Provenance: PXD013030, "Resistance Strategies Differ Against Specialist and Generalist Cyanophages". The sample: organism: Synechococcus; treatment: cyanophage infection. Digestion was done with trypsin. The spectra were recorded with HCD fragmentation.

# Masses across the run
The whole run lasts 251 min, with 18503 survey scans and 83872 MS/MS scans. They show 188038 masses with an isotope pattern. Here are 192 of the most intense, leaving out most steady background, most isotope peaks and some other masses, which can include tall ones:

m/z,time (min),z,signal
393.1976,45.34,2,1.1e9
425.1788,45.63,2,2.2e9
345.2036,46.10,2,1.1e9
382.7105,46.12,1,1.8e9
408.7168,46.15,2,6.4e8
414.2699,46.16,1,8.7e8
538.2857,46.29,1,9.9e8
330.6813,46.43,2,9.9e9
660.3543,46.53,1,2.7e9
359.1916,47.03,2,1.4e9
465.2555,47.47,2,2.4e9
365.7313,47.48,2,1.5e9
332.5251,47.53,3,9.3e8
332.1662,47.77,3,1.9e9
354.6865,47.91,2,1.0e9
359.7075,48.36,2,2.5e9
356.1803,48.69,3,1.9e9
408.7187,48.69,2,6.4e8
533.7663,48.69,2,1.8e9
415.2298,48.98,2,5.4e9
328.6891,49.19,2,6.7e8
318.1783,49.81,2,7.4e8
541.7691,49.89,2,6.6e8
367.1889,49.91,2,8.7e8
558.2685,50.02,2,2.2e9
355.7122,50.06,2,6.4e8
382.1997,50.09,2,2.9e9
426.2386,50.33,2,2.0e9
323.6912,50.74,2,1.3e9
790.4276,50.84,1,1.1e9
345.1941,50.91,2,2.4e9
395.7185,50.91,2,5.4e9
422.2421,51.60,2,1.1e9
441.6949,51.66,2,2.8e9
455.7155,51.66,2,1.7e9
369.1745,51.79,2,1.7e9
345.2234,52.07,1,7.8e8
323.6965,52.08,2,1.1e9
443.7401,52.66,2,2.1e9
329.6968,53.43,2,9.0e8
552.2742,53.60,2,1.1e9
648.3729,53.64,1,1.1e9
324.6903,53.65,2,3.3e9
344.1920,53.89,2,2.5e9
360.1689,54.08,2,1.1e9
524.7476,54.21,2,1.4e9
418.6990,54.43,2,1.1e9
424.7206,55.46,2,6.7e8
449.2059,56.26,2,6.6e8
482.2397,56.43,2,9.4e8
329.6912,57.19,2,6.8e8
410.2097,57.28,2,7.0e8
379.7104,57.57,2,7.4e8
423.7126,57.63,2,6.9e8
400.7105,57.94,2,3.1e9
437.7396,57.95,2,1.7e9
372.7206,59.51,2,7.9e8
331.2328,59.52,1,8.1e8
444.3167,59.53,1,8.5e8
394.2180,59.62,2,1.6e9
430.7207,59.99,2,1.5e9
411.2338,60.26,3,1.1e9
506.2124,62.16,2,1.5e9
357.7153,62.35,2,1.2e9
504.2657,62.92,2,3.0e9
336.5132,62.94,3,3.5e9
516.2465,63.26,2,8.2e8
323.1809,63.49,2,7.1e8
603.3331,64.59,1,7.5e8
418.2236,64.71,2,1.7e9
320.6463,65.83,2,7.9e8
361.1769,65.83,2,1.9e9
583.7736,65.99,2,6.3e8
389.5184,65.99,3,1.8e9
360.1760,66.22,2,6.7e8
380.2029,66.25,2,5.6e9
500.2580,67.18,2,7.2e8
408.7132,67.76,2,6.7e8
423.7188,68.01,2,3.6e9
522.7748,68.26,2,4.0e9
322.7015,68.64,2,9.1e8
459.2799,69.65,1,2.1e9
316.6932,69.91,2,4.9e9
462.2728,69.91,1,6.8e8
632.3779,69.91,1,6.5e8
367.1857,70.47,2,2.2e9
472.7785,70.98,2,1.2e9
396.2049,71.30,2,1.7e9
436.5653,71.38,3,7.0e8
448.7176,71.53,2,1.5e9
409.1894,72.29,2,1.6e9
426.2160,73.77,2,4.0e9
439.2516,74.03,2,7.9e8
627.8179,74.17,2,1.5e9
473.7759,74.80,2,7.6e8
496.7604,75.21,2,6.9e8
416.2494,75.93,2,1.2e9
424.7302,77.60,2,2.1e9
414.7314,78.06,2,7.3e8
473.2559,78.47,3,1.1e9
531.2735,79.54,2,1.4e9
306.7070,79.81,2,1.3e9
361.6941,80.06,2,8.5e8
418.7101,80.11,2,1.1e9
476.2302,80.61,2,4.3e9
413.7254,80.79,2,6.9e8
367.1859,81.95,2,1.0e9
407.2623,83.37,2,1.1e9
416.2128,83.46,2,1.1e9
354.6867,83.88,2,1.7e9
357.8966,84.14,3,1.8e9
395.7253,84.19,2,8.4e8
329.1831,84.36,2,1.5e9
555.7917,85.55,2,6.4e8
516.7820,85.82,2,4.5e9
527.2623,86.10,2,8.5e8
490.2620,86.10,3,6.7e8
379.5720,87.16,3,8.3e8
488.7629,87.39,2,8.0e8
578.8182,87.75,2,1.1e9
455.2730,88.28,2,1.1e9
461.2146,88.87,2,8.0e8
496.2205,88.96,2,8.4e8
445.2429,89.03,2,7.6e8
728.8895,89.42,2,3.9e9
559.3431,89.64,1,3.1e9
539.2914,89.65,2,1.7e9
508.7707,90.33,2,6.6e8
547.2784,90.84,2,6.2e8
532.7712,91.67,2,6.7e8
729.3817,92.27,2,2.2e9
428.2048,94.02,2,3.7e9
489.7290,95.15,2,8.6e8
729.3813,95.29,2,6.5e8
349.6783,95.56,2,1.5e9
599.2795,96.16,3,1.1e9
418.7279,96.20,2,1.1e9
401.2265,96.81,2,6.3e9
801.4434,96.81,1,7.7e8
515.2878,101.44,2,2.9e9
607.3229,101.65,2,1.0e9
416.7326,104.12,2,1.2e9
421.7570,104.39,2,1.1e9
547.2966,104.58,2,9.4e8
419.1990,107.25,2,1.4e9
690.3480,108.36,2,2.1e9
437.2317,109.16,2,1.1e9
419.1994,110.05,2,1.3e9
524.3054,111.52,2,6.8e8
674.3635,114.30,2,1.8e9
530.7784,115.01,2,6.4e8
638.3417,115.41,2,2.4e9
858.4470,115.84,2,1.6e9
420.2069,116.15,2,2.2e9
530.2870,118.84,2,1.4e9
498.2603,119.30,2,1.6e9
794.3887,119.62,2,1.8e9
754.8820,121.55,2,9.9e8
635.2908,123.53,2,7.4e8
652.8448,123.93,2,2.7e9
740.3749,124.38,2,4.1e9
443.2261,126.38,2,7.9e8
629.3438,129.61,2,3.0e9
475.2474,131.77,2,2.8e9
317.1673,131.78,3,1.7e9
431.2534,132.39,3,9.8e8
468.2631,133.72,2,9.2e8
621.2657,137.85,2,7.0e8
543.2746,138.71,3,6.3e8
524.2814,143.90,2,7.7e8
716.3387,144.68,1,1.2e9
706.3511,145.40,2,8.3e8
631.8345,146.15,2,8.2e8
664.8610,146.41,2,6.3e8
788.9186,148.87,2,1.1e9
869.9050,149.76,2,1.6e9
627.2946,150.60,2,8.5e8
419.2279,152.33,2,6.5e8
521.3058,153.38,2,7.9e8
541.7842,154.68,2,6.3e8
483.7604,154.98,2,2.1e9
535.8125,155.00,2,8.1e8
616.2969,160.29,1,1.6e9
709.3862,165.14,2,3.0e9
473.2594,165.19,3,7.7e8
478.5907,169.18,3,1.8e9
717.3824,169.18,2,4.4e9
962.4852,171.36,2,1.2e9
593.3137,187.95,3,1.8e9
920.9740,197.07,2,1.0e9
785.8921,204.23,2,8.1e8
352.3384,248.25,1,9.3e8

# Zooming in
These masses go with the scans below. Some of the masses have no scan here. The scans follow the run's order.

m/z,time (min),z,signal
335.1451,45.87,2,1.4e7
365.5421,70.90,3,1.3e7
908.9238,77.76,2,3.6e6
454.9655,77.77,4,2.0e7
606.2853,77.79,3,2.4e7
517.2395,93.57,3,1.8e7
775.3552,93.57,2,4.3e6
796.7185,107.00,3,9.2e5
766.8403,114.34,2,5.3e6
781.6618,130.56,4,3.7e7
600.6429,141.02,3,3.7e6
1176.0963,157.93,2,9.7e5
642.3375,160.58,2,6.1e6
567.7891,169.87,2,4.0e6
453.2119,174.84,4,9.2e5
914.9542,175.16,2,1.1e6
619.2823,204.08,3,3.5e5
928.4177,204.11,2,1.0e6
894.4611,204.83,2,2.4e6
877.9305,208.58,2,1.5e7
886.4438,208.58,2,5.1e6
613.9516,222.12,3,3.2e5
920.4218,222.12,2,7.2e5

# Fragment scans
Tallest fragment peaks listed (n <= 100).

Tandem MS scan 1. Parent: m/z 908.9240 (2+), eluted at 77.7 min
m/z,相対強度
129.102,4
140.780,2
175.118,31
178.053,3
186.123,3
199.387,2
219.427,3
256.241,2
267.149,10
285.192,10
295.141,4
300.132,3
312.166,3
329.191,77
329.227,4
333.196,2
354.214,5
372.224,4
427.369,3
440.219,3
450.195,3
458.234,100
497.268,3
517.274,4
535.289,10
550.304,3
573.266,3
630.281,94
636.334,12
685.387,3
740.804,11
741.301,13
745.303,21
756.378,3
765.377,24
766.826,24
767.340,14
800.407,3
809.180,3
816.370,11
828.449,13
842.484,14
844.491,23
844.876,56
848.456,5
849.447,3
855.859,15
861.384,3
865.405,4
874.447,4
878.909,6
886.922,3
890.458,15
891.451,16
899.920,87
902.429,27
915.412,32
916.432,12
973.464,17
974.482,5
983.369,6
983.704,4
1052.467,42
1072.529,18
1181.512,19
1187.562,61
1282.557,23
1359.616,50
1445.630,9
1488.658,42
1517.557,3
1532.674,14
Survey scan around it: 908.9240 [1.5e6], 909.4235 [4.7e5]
Labelled peaks:
  175.118 y1
  186.123 b2
  285.192 b3
  312.166 y3-NH3
  329.191 y3
  354.214 b4-H2O
  372.224 b4
  440.219 y4-H2O
  458.234 y4
  517.274 b5-H2O
  535.289 b5
  573.266 y5
  630.281 y6
  636.334 b6
  745.303 y7
  765.377 b7
  766.826 y14++
  816.370 y15++
  844.876 y16++
  899.920 precursor-H2O++
  902.429 b8
  915.412 y9
  973.464 b9
  1052.467 y10
  1072.529 b10
  1181.512 y11
  1187.562 b11
  1282.557 y12
  1359.616 b13
  1445.630 y13
  1488.658 b14
  1532.674 y14
Putative IDs:
1) KGVSYTEHAVDGDEPGR - very high, 99%

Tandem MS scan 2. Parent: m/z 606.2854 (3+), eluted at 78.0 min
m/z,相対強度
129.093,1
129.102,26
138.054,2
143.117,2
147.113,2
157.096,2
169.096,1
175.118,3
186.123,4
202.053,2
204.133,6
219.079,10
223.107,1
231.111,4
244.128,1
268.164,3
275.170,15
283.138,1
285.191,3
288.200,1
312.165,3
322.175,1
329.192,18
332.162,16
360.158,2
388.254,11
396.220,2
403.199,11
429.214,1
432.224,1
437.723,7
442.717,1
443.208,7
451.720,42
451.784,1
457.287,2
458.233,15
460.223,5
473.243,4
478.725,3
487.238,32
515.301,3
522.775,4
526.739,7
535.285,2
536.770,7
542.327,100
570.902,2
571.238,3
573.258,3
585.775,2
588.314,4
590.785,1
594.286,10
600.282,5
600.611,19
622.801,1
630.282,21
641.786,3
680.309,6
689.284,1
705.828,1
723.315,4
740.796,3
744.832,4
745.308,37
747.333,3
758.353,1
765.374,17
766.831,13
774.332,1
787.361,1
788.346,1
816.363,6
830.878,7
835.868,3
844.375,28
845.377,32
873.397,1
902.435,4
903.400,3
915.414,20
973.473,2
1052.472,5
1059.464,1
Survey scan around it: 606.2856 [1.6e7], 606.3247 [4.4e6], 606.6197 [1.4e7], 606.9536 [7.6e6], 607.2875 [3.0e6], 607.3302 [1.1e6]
The same neutral mass as scan 1, at another charge and at about the same time. Recurring here: that scan's y4, y5, y6, y7, y9, y10, y14++ and y15++.
Labelled peaks:
  129.102 internal GV-CO
  157.096 internal GV
  169.096 b2-NH3
  175.118 y1
  186.123 b2
  244.128 internal GVS
  268.164 b3-NH3
  285.191 b3
  312.165 y3-NH3
  329.192 y3
  442.717 b8-H2O++
  443.208 b8-NH3++
  451.720 b8++
  458.233 y4
  478.725 b9-NH3++
  487.238 b9++
  526.739 y10++
  535.285 b5
  536.770 b10++
  573.258 y5
  585.775 b11-NH3++
  594.286 b11++
  600.282 precursor-H2O+++
  600.611 precursor-NH3+++
  622.801 b12++
  630.282 y6
  641.786 y12++
  680.309 b13++
  723.315 y13++
  744.832 b14++
  745.308 y7
  765.374 b7
  766.831 y14++
  816.363 y15++
  835.868 y16-H2O++
  844.375 y8
  902.435 b8
  915.414 y9
  973.473 b9
  1052.472 y10
Putative IDs:
1) KGVSYTEHAVDGDEPGR - very high, 99%

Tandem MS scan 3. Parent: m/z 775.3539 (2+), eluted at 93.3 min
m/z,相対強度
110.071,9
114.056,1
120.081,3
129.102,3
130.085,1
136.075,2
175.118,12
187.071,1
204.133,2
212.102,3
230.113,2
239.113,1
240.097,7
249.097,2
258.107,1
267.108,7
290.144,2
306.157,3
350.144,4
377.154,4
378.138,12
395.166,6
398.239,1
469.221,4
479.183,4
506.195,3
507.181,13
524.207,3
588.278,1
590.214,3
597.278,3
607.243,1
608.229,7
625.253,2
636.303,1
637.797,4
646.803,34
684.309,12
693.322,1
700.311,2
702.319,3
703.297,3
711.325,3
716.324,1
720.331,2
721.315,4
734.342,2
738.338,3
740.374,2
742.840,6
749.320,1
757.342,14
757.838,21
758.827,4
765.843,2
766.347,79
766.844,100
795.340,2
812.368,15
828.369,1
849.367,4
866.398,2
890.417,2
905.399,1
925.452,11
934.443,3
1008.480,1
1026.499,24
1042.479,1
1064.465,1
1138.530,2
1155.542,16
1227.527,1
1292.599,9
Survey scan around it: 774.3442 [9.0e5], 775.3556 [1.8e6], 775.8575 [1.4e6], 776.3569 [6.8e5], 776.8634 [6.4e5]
Labelled peaks:
  110.071 imm H
  136.075 imm Y
  175.118 y1
  230.113 a2
  239.113 internal EH-CO
  240.097 b2-H2O
  249.097 internal EH-H2O
  258.107 b2
  267.108 internal EH
  306.157 y2
  377.154 b3-H2O
  378.138 b3-NH3
  395.166 b3
  469.221 y3
  506.195 b4-H2O
  507.181 b4-NH3
  524.207 b4
  597.278 y4
  607.243 b5-H2O
  608.229 b5-NH3
  625.253 b5
  637.797 y10-H2O++
  646.803 y10++
  684.309 y5
  702.319 y11-H2O++
  711.325 y11++
  720.331 b6-H2O
  721.315 b6-NH3
  738.338 b6
  766.347 precursor-H2O++
  766.844 precursor-NH3++
  795.340 y6-NH3
  812.368 y6
  849.367 b7-NH3
  866.398 b7
  925.452 y7
  1008.480 y8-H2O
  1026.499 y8
  1064.465 b9-NH3
  1155.542 y9
  1227.527 b10-NH3
  1292.599 y10
Putative IDs:
1) QEHETLQSQYMR - very high, 99%

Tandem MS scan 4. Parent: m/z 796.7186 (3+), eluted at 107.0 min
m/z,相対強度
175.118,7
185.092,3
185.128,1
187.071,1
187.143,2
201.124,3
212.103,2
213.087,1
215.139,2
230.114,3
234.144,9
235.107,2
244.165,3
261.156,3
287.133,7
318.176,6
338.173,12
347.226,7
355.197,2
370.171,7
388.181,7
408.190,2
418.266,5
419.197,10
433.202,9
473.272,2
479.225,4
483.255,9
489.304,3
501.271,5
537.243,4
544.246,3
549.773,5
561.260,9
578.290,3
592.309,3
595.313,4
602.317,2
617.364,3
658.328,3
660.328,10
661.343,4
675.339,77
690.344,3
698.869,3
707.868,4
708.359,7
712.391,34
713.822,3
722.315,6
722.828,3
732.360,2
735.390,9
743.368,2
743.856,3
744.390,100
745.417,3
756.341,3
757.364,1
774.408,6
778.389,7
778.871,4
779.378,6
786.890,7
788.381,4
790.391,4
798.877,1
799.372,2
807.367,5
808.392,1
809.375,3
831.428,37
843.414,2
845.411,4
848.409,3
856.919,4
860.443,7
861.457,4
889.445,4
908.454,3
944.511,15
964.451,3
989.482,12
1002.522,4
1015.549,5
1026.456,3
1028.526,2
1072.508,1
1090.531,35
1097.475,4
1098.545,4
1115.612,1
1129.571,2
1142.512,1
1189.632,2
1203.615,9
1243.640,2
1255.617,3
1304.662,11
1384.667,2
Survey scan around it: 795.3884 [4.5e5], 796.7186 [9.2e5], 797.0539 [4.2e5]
Labelled peaks:
  658.328 y7-NH3
  790.391 precursor-H2O+++
  808.392 b14++
  848.409 b15-NH3++
  856.919 b15++
  1129.571 y21++
  1243.640 b11
Putative IDs:
1) ERAATGWIDRSQEDPALSGDGR selected as M+1 - low, 40%

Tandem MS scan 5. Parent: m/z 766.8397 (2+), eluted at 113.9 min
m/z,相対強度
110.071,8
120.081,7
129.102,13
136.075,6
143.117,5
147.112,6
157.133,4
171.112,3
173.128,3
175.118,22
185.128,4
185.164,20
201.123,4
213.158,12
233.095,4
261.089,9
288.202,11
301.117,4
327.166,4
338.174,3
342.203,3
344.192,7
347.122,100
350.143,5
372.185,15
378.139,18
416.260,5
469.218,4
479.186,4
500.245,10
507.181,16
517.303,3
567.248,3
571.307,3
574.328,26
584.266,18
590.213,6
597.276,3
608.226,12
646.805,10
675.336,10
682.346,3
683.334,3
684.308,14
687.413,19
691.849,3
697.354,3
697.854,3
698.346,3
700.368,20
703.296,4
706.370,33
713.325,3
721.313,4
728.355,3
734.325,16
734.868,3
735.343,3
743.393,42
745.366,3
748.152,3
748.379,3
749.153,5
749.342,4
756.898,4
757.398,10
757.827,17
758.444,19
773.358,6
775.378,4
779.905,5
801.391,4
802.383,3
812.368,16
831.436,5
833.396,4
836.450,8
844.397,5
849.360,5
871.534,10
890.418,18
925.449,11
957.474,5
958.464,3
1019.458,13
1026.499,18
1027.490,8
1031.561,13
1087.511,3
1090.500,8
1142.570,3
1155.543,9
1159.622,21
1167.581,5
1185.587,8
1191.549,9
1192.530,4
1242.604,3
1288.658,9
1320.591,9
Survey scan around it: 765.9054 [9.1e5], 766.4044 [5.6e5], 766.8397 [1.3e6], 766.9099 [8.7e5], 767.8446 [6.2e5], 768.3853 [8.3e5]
Against scan 3, the neutral mass is about 17.03 Da lighter. Shared peaks include that scan's y3, y4, y5, y6, y7, y8, y9 and y10++. Shifted by that mass: scan 3's b3 to 378.139, b4 to 507.181, b5 to 608.226, b6 to 721.313, b7 to 849.360.
Labelled peaks:
  110.071 imm H
  136.075 imm Y
  175.118 y1
  350.143 a3
  378.139 b3
  469.218 y3
  479.186 a4
  507.181 b4
  590.213 b5-H2O
  597.276 y4
  608.226 b5
  646.805 y10++
  684.308 y5
  703.296 b6-H2O
  721.313 b6
  757.827 precursor-H2O++
  812.368 y6
  849.360 b7
  925.449 y7
  1026.499 y8
  1155.543 y9
Putative IDs:
1) [-17.0265]-QEHETLQSQYMR - very high, 99%

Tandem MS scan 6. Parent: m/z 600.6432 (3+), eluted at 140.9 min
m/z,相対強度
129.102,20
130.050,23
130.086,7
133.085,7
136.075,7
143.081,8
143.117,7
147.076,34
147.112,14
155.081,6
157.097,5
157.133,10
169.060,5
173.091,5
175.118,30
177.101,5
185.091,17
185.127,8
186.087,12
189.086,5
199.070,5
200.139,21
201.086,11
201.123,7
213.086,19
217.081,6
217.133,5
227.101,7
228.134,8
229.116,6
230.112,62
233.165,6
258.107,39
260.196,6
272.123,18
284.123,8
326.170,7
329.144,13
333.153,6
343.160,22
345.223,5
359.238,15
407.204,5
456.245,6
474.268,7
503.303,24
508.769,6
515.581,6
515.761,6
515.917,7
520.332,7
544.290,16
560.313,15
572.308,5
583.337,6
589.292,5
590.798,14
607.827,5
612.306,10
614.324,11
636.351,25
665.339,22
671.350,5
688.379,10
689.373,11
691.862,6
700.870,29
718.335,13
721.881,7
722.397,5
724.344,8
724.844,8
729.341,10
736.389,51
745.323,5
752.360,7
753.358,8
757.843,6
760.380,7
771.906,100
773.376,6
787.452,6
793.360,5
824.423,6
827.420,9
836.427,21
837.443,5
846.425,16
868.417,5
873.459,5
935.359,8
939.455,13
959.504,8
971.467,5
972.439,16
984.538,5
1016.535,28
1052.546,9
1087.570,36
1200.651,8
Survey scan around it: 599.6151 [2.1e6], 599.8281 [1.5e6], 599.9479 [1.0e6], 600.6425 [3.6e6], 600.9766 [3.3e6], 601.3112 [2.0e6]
Labelled peaks:
  143.081 internal AA
  157.133 internal AI-CO
  173.091 internal EA-CO
  175.118 y1
  185.127 internal AI
  201.086 internal EA
  230.112 a2
  258.107 b2
  272.123 internal EAA
  329.144 b3
  343.160 internal AAEA
  359.238 y3
  474.268 y4
  508.769 y9++
  544.290 y10++
  589.292 y5
  636.351 y12++
  691.862 y13-H2O++
  700.870 y13++
  718.335 y6
  736.389 y14++
  771.906 y15++
  827.420 y16-H2O++
  836.427 y16++
  846.425 y7
  959.504 y8
  1016.535 y9
  1087.570 y10
  1200.651 y11
Putative IDs:
1) [+57.0215]-AEAAEAIAGLKEDDAIR - moderate, 70%
2) AE[+57.0215]AAEAIAGLKEDDAIR - very low, 10%
The site of the modification is ambiguous.

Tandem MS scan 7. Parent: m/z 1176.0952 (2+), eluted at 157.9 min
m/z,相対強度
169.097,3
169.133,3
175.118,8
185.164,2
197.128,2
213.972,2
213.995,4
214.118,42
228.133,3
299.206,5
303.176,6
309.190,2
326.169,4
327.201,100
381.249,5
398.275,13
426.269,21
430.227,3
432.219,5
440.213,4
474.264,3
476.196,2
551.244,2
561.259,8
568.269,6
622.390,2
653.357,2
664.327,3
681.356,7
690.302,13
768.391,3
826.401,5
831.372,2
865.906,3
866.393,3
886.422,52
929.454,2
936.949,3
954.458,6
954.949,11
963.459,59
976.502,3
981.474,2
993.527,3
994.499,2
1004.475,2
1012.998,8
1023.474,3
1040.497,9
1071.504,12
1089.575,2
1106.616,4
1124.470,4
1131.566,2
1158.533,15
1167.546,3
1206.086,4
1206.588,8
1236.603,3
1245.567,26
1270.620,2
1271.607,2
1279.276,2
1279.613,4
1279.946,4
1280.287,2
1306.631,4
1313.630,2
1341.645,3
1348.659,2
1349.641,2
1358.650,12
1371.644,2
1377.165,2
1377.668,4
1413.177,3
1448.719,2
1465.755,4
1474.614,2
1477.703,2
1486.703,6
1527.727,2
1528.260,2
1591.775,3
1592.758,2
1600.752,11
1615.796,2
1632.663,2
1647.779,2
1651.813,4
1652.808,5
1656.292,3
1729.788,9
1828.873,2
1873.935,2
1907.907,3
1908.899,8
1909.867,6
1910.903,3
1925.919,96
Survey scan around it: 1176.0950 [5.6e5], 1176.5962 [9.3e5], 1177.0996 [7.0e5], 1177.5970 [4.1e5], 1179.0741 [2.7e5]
Labelled peaks:
  169.133 internal VP-CO
  175.118 y1
  197.128 internal VP
  214.118 b2
  228.133 internal NL
  299.206 a3
  303.176 y2
  309.190 b3-H2O
  326.169 internal PVE
  327.201 b3
  398.275 a4
  426.269 b4
  432.219 y3
  440.213 internal PVEN
  561.259 y4
  568.269 internal PVENQ
  622.390 b6
  681.356 internal PVENQL
  690.302 y5
  886.422 y7
  954.458 y17-H2O++
  954.949 y17-NH3++
  963.459 y17++
  976.502 b9-NH3
  993.527 b9
  1004.475 y18-NH3++
  1012.998 y18++
  1071.504 y9
  1106.616 b10
  1158.533 y10
  1245.567 y11
  1358.650 y12
  1448.719 b14-NH3
  1465.755 b14
  1486.703 y13
  1600.752 y14
  1729.788 y15
  1828.873 y16
  1907.907 y17-H2O
  1908.899 y17-NH3
  1925.919 y17
Putative IDs:
1) VNLVPVENQLSSGQPVEEEQR - very high, 99%

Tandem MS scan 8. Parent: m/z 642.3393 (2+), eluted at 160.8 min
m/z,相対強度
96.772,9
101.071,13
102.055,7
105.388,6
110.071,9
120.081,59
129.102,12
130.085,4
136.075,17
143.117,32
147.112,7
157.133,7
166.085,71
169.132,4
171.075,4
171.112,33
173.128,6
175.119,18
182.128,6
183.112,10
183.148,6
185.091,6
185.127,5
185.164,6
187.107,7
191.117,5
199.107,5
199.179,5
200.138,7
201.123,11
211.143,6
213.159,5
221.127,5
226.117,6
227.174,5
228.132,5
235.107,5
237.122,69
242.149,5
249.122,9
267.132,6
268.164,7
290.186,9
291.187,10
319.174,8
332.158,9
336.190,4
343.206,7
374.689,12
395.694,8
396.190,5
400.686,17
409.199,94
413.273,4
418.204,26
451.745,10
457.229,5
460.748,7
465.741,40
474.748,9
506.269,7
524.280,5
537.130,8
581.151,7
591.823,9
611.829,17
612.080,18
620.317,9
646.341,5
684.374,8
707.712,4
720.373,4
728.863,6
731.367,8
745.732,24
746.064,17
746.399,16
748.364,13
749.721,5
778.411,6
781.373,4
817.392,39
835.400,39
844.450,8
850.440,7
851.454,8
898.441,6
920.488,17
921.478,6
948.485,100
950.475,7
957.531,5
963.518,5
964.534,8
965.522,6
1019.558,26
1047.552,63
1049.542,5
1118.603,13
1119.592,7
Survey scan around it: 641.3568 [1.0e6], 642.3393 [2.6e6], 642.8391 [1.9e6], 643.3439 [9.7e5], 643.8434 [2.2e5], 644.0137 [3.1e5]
Labelled peaks:
  101.071 imm Q
  120.081 imm F
  136.075 imm Y
  143.117 internal VA-CO
  166.085 y1
  171.112 internal VA
  173.128 internal SL-CO
  183.112 internal SL-H2O
  185.164 internal LV-CO
  187.107 internal SV
  201.123 internal SL
  213.159 internal LV
  237.122 y2
  336.190 y3
  343.206 b3
  374.689 b6++
  409.199 b7-H2O++
  418.204 b7++
  465.741 b8-H2O++
  474.748 b8++
  506.269 b4
  524.280 b9++
  620.317 b5
  720.373 a6
  748.364 b6
  778.411 y7
  817.392 b7-H2O
  835.400 b7
  920.488 a8
  948.485 b8
  1019.558 a9
  1047.552 b9
Putative IDs:
1) RSVYNQSLVAF - very high, 99%

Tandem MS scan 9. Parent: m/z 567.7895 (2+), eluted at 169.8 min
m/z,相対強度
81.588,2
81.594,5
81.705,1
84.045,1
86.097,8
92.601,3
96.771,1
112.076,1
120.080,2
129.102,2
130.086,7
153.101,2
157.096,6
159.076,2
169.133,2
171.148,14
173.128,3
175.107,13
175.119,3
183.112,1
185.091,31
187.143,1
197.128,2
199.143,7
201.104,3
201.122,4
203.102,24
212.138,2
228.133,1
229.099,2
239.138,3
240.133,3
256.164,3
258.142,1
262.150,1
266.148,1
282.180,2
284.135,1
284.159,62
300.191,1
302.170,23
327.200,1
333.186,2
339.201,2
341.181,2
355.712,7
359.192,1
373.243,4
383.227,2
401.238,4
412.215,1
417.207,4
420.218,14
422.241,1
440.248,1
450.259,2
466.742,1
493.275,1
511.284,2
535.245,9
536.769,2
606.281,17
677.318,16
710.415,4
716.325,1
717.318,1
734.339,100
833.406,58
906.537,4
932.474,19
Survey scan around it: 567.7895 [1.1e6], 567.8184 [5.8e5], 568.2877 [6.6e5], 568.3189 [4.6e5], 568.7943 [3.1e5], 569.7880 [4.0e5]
Labelled peaks:
  129.102 internal VG-CO
  157.096 internal VG
  159.076 internal SA
  171.148 internal VV-CO
  173.128 internal TV-CO
  175.107 a2
  175.119 y1
  183.112 internal TV-H2O
  185.091 b2-H2O
  199.143 internal VV
  201.122 internal TV
  203.102 b2
  228.133 internal VGA
  256.164 internal VVG
  262.150 y2
  282.180 internal TVV-H2O
  284.159 b3-H2O
  300.191 internal TVV
  302.170 b3
  327.200 internal VVGA
  333.186 y3
  373.243 a4
  383.227 b4-H2O
  401.238 b4
  417.207 y9++
  420.218 y4
  440.248 b5-H2O
  466.742 y10++
  511.284 b6-H2O
  535.245 y5
  606.281 y6
  677.318 y7
  716.325 y8-H2O
  717.318 y8-NH3
  734.339 y8
  833.406 y9
  932.474 y10
Putative IDs:
1) TTVVGAADSASR - very high, 99%

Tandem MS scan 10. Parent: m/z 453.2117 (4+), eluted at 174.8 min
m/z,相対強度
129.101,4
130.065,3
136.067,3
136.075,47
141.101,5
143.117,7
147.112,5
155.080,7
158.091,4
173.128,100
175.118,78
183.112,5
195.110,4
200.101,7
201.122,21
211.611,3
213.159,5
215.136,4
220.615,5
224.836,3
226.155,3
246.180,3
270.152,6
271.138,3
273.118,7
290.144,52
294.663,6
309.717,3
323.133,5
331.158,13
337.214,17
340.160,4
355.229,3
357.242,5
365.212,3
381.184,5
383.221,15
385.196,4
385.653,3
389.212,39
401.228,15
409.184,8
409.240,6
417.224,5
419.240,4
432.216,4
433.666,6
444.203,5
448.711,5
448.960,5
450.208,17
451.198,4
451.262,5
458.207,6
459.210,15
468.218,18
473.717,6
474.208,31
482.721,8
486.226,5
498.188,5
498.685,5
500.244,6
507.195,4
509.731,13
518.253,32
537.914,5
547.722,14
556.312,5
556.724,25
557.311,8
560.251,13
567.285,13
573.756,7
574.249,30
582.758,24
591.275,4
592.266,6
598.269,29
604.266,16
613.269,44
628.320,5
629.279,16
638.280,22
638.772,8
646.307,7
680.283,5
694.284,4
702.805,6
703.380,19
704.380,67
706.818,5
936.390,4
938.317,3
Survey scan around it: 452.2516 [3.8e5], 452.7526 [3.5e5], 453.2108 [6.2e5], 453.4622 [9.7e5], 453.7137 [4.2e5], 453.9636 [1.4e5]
Labelled peaks:
  158.091 y1-NH3
  175.118 y1
  195.110 y3++
  200.101 b2
  271.138 b3
  273.118 y2-NH3
  290.144 y2
  381.184 b4-H2O
  389.212 y3
  448.711 precursor-H2O++++
  448.960 precursor-NH3++++
  468.218 b5-H2O
  486.226 b5
  498.188 y8-H2O++
  498.685 y8-NH3++
  500.244 y4-H2O
  507.195 y8++
  518.253 y4
  547.722 y9-H2O++
  556.724 y9++
  567.285 b6-H2O
  604.266 y10-H2O++
  613.269 y10++
  629.279 y5-NH3
  646.307 y5
Putative IDs:
1) QAAQSVIVEAEQEVDR plus a calcium ion in place of two protons (+37.947 Da), site not determined - high, 90%

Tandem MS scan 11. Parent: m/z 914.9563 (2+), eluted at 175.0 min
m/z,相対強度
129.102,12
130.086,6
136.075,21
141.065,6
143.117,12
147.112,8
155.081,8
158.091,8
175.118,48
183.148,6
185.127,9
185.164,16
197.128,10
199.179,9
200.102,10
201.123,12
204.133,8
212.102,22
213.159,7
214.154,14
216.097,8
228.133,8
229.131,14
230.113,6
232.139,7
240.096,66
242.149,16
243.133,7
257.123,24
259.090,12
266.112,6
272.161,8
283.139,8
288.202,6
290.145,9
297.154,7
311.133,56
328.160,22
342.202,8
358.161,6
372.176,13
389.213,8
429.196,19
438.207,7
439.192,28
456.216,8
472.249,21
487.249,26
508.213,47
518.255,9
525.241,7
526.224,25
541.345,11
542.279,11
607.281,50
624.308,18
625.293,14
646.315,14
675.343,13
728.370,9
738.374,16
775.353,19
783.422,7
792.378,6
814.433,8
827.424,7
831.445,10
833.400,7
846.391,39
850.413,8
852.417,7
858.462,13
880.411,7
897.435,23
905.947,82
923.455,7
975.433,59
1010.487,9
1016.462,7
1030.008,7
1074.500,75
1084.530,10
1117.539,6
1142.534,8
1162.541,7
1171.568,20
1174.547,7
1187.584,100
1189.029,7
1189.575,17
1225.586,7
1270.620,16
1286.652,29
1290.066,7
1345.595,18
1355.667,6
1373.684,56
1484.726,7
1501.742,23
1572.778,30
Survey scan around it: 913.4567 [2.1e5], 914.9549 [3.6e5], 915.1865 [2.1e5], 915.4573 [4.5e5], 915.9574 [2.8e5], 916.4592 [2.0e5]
Labelled peaks: no ion series assigned
Putative IDs: no confident match

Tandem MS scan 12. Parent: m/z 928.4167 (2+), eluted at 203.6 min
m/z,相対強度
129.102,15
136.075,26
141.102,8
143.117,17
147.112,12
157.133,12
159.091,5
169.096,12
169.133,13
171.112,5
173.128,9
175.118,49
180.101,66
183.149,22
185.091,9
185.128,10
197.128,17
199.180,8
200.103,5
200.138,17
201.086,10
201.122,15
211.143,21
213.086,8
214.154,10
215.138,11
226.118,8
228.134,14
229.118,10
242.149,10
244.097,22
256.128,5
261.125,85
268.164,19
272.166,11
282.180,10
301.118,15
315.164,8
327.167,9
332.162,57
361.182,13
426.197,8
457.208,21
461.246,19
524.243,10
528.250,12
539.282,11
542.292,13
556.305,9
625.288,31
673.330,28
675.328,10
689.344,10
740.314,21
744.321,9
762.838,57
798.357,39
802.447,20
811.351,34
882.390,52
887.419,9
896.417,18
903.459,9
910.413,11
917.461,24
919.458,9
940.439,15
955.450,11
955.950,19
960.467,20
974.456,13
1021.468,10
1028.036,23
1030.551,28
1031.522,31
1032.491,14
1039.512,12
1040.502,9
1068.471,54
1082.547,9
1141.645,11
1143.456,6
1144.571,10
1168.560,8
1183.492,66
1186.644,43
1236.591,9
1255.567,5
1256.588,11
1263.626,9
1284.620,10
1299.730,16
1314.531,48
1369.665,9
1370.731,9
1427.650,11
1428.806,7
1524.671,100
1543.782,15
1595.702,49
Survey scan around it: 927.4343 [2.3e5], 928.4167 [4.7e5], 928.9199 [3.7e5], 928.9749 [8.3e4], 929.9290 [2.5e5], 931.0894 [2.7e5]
Labelled peaks:
  136.075 imm Y
  141.102 internal AP-CO
  159.091 imm W
  169.096 internal AP
  175.118 y1
  183.149 internal PL-CO
  197.128 b2-CH4SO
  211.143 internal PL
  261.125 b2
  268.164 b3-CH4SO
  282.180 internal APL
  332.162 b3
  361.182 y3
  457.208 internal PLMD
  524.243 y4
  542.292 b5
  625.288 y5
  673.330 b6
  740.314 y6
  762.838 y13++
  798.357 y14++
  811.351 y7
  882.390 y8
  896.417 precursor-CH4SO++
  974.456 b8
  1068.471 y9
  1183.492 y10
  1314.531 y11
  1524.671 y13
  1595.702 y14
Putative IDs:
1) LM[+15.9949]APLMDWAADTYGER - very high, 99%

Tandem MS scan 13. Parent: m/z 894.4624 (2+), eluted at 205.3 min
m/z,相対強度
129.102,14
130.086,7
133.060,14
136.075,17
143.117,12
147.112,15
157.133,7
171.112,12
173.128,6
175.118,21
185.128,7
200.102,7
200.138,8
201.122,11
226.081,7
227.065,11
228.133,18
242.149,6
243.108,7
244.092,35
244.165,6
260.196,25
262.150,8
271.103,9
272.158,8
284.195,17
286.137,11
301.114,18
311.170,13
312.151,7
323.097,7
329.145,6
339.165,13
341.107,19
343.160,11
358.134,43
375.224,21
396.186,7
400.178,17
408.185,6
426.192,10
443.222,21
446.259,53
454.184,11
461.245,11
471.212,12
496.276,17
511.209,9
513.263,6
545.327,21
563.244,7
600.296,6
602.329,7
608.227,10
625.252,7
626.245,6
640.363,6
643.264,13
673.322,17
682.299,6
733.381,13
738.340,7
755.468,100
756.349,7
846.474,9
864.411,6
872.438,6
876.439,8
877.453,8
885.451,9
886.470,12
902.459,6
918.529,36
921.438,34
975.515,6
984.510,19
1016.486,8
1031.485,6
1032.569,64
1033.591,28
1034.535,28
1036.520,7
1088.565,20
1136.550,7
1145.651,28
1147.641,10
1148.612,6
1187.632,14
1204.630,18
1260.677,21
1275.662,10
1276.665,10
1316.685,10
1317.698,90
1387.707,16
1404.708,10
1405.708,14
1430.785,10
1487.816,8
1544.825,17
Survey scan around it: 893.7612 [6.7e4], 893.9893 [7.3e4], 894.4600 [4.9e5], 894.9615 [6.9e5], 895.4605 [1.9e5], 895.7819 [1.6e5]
Labelled peaks: no ion series assigned
Putative IDs: unassigned

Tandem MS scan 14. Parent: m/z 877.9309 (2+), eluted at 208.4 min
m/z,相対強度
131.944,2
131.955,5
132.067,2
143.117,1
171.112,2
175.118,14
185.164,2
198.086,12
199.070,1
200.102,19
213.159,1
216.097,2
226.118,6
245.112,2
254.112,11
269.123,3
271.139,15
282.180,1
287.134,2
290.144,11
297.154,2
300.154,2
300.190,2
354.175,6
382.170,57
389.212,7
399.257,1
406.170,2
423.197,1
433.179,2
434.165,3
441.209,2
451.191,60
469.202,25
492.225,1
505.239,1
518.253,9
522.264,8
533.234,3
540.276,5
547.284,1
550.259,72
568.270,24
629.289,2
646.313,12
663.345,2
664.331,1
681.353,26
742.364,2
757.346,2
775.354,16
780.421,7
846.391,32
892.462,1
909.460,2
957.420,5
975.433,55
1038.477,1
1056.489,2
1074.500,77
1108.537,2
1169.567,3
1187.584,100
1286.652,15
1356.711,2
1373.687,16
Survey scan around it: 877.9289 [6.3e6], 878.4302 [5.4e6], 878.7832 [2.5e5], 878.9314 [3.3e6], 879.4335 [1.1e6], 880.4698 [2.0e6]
Compared with scan 10, the neutral mass is about 54.97 Da lighter. Shared peaks include that scan's y1, y2, y3, y4 and y5.
Labelled peaks:
  175.118 y1
  185.164 internal VI-CO
  198.086 internal QS-H2O
  200.102 internal AQ
  213.159 internal VI
  216.097 internal QS
  226.118 a3
  254.112 b3
  269.123 internal AQS-H2O
  271.139 internal AAQ
  282.180 internal SVI-H2O
  287.134 internal AQS
  290.144 y2
  300.154 internal VEA
  300.190 internal SVI
  354.175 a4
  382.170 b4
  389.212 y3
  399.257 internal SVIV
  441.209 a5
  451.191 b5-H2O
  469.202 b5
  518.253 y4
  540.276 a6
  550.259 b6-H2O
  568.270 b6
  629.289 y5-NH3
  646.313 y5
  663.345 b7-H2O
  664.331 b7-NH3
  681.353 b7
  742.364 y13-H2O++
  757.346 y6-H2O
  775.354 y6
  780.421 b8
  846.391 y7
  909.460 b9
  957.420 y8-H2O
  975.433 y8
  1056.489 y9-H2O
  1074.500 y9
  1169.567 y10-H2O
  1187.584 y10
  1286.652 y11
  1373.687 y12
Putative IDs:
1) [-17.0265]-QAAQSVIVEAEQEVDR - very high, 99%

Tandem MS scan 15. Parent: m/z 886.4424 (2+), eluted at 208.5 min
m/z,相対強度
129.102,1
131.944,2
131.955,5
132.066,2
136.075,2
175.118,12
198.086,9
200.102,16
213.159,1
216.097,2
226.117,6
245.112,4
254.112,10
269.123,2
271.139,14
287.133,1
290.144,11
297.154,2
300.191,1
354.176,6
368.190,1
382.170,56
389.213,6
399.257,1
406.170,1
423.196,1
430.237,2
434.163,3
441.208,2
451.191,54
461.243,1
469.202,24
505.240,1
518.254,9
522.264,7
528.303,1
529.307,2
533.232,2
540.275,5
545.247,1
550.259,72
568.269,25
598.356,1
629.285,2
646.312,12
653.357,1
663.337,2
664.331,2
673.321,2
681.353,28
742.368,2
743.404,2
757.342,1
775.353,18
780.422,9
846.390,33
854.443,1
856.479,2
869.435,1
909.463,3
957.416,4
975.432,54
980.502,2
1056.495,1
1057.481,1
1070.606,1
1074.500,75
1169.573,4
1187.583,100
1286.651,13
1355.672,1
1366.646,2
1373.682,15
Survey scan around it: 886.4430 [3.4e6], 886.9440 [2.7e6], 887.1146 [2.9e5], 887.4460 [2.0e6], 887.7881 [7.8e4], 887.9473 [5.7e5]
Compared with scan 14, the neutral mass is about 17.02 Da heavier. Shared peaks include that scan's y5, y6, y7, y8, y9, y10, y11 and y12. Shifted by that mass: scan 14's b3 to 271.139.
Labelled peaks:
  175.118 y1
  198.086 internal QS-H2O
  200.102 b2
  213.159 internal VI
  216.097 internal QS
  254.112 b3-NH3
  269.123 internal AQS-H2O
  271.139 b3
  287.133 internal AQS
  290.144 y2
  300.191 internal SVI
  382.170 b4-NH3
  389.213 y3
  399.257 internal SVIV
  469.202 b5-NH3
  518.254 y4
  568.269 b6-NH3
  629.285 y5-NH3
  646.312 y5
  681.353 b7-NH3
  742.368 y13-H2O++
  757.342 y6-H2O
  775.353 y6
  780.422 b8-NH3
  846.390 y7
  909.463 b9-NH3
  957.416 y8-H2O
  975.432 y8
  980.502 b10-NH3
  1056.495 y9-H2O
  1057.481 y9-NH3
  1074.500 y9
  1169.573 y10-H2O
  1187.583 y10
  1286.651 y11
  1355.672 y12-H2O
  1366.646 b13-NH3
  1373.682 y12
Putative IDs:
1) QAAQSVIVEAEQEVDR - very high, 99%

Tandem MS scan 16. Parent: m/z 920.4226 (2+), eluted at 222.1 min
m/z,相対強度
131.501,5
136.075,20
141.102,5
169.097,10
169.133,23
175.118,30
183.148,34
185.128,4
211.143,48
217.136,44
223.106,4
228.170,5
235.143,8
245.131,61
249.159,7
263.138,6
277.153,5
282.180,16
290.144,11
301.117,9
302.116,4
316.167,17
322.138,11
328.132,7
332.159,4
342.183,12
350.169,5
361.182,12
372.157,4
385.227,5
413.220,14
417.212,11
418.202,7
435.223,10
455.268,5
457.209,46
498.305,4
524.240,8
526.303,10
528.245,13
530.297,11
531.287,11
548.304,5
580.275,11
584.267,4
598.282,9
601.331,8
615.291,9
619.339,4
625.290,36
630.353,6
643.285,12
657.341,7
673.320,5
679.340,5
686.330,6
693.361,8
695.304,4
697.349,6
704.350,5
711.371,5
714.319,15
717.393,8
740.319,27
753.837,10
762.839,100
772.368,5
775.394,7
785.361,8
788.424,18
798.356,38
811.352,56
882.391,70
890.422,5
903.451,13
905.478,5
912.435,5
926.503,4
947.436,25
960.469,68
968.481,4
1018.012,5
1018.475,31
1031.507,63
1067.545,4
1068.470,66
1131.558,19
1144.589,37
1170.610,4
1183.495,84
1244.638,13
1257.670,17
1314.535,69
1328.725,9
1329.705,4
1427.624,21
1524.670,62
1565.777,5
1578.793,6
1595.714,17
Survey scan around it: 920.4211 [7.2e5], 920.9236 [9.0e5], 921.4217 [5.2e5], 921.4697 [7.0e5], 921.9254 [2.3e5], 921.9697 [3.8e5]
Compared with scan 12, the neutral mass is about 15.99 Da lighter. Shared peaks include that scan's y8, y9, y10, y11, y13, y13++, y14 and y14++. Shifted by that mass: that scan's b2 to 245.131, b3 to 316.167, b5 to 526.303, b6 to 657.341.
Labelled peaks:
  136.075 imm Y
  141.102 internal AP-CO
  169.097 internal AP
  175.118 y1
  183.148 internal PL-CO
  211.143 internal PL
  217.136 a2
  245.131 b2
  282.180 internal APL
  316.167 b3
  322.138 internal TYG
  342.183 internal PLM
  361.182 y3
  385.227 a4
  413.220 b4
  457.209 internal PLMD
  498.305 a5
  524.240 y4
  526.303 b5
  625.290 y5
  643.285 internal PLMDW
  657.341 b6
  714.319 y12++
  740.319 y6
  753.837 y13-H2O++
  762.839 y13++
  772.368 b7
  798.356 y14++
  811.352 y7
  882.391 y8
  1068.470 y9
  1183.495 y10
  1314.535 y11
  1427.624 y12
  1524.670 y13
  1595.714 y14
Putative IDs:
1) LMAPLMDWAADTYGER - very high, 99%
Probable co-eluting peptide: YVSYALLAGDASVLQDR, 2+, precursor 920.97. Ions: b2 263.138, y2 290.144, b3 350.169, y3 418.202, y4 531.287, b5 584.267, y5 630.353, b6 697.349, y7 788.424, y8 903.451, y9 960.469, y10 1031.507, y11 1144.589, y12 1257.670

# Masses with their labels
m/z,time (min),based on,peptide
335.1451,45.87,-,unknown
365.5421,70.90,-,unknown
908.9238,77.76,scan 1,KGVSYTEHAVDGDEPGR
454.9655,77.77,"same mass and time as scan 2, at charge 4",KGVSYTEHAVDGDEPGR
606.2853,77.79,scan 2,KGVSYTEHAVDGDEPGR
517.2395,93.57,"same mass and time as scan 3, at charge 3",QEHETLQSQYMR
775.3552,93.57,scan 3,QEHETLQSQYMR
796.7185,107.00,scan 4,ERAATGWIDRSQEDPALSGDGR selected as M+1 (only a guess)
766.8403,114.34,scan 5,[-17.0265]-QEHETLQSQYMR
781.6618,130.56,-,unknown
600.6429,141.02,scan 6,[+57.0215]-AEAAEAIAGLKEDDAIR (uncertain)
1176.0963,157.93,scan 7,VNLVPVENQLSSGQPVEEEQR
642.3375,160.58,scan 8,RSVYNQSLVAF
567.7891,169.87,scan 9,TTVVGAADSASR
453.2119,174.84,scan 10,"QAAQSVIVEAEQEVDR plus a calcium ion in place of two protons (+37.947 Da), site not determined"
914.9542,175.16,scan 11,unknown
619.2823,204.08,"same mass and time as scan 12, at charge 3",LM[+15.9949]APLMDWAADTYGER
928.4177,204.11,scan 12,LM[+15.9949]APLMDWAADTYGER
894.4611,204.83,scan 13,unknown
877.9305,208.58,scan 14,[-17.0265]-QAAQSVIVEAEQEVDR
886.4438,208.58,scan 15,QAAQSVIVEAEQEVDR
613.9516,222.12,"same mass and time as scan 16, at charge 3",LMAPLMDWAADTYGER
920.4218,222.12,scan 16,LMAPLMDWAADTYGER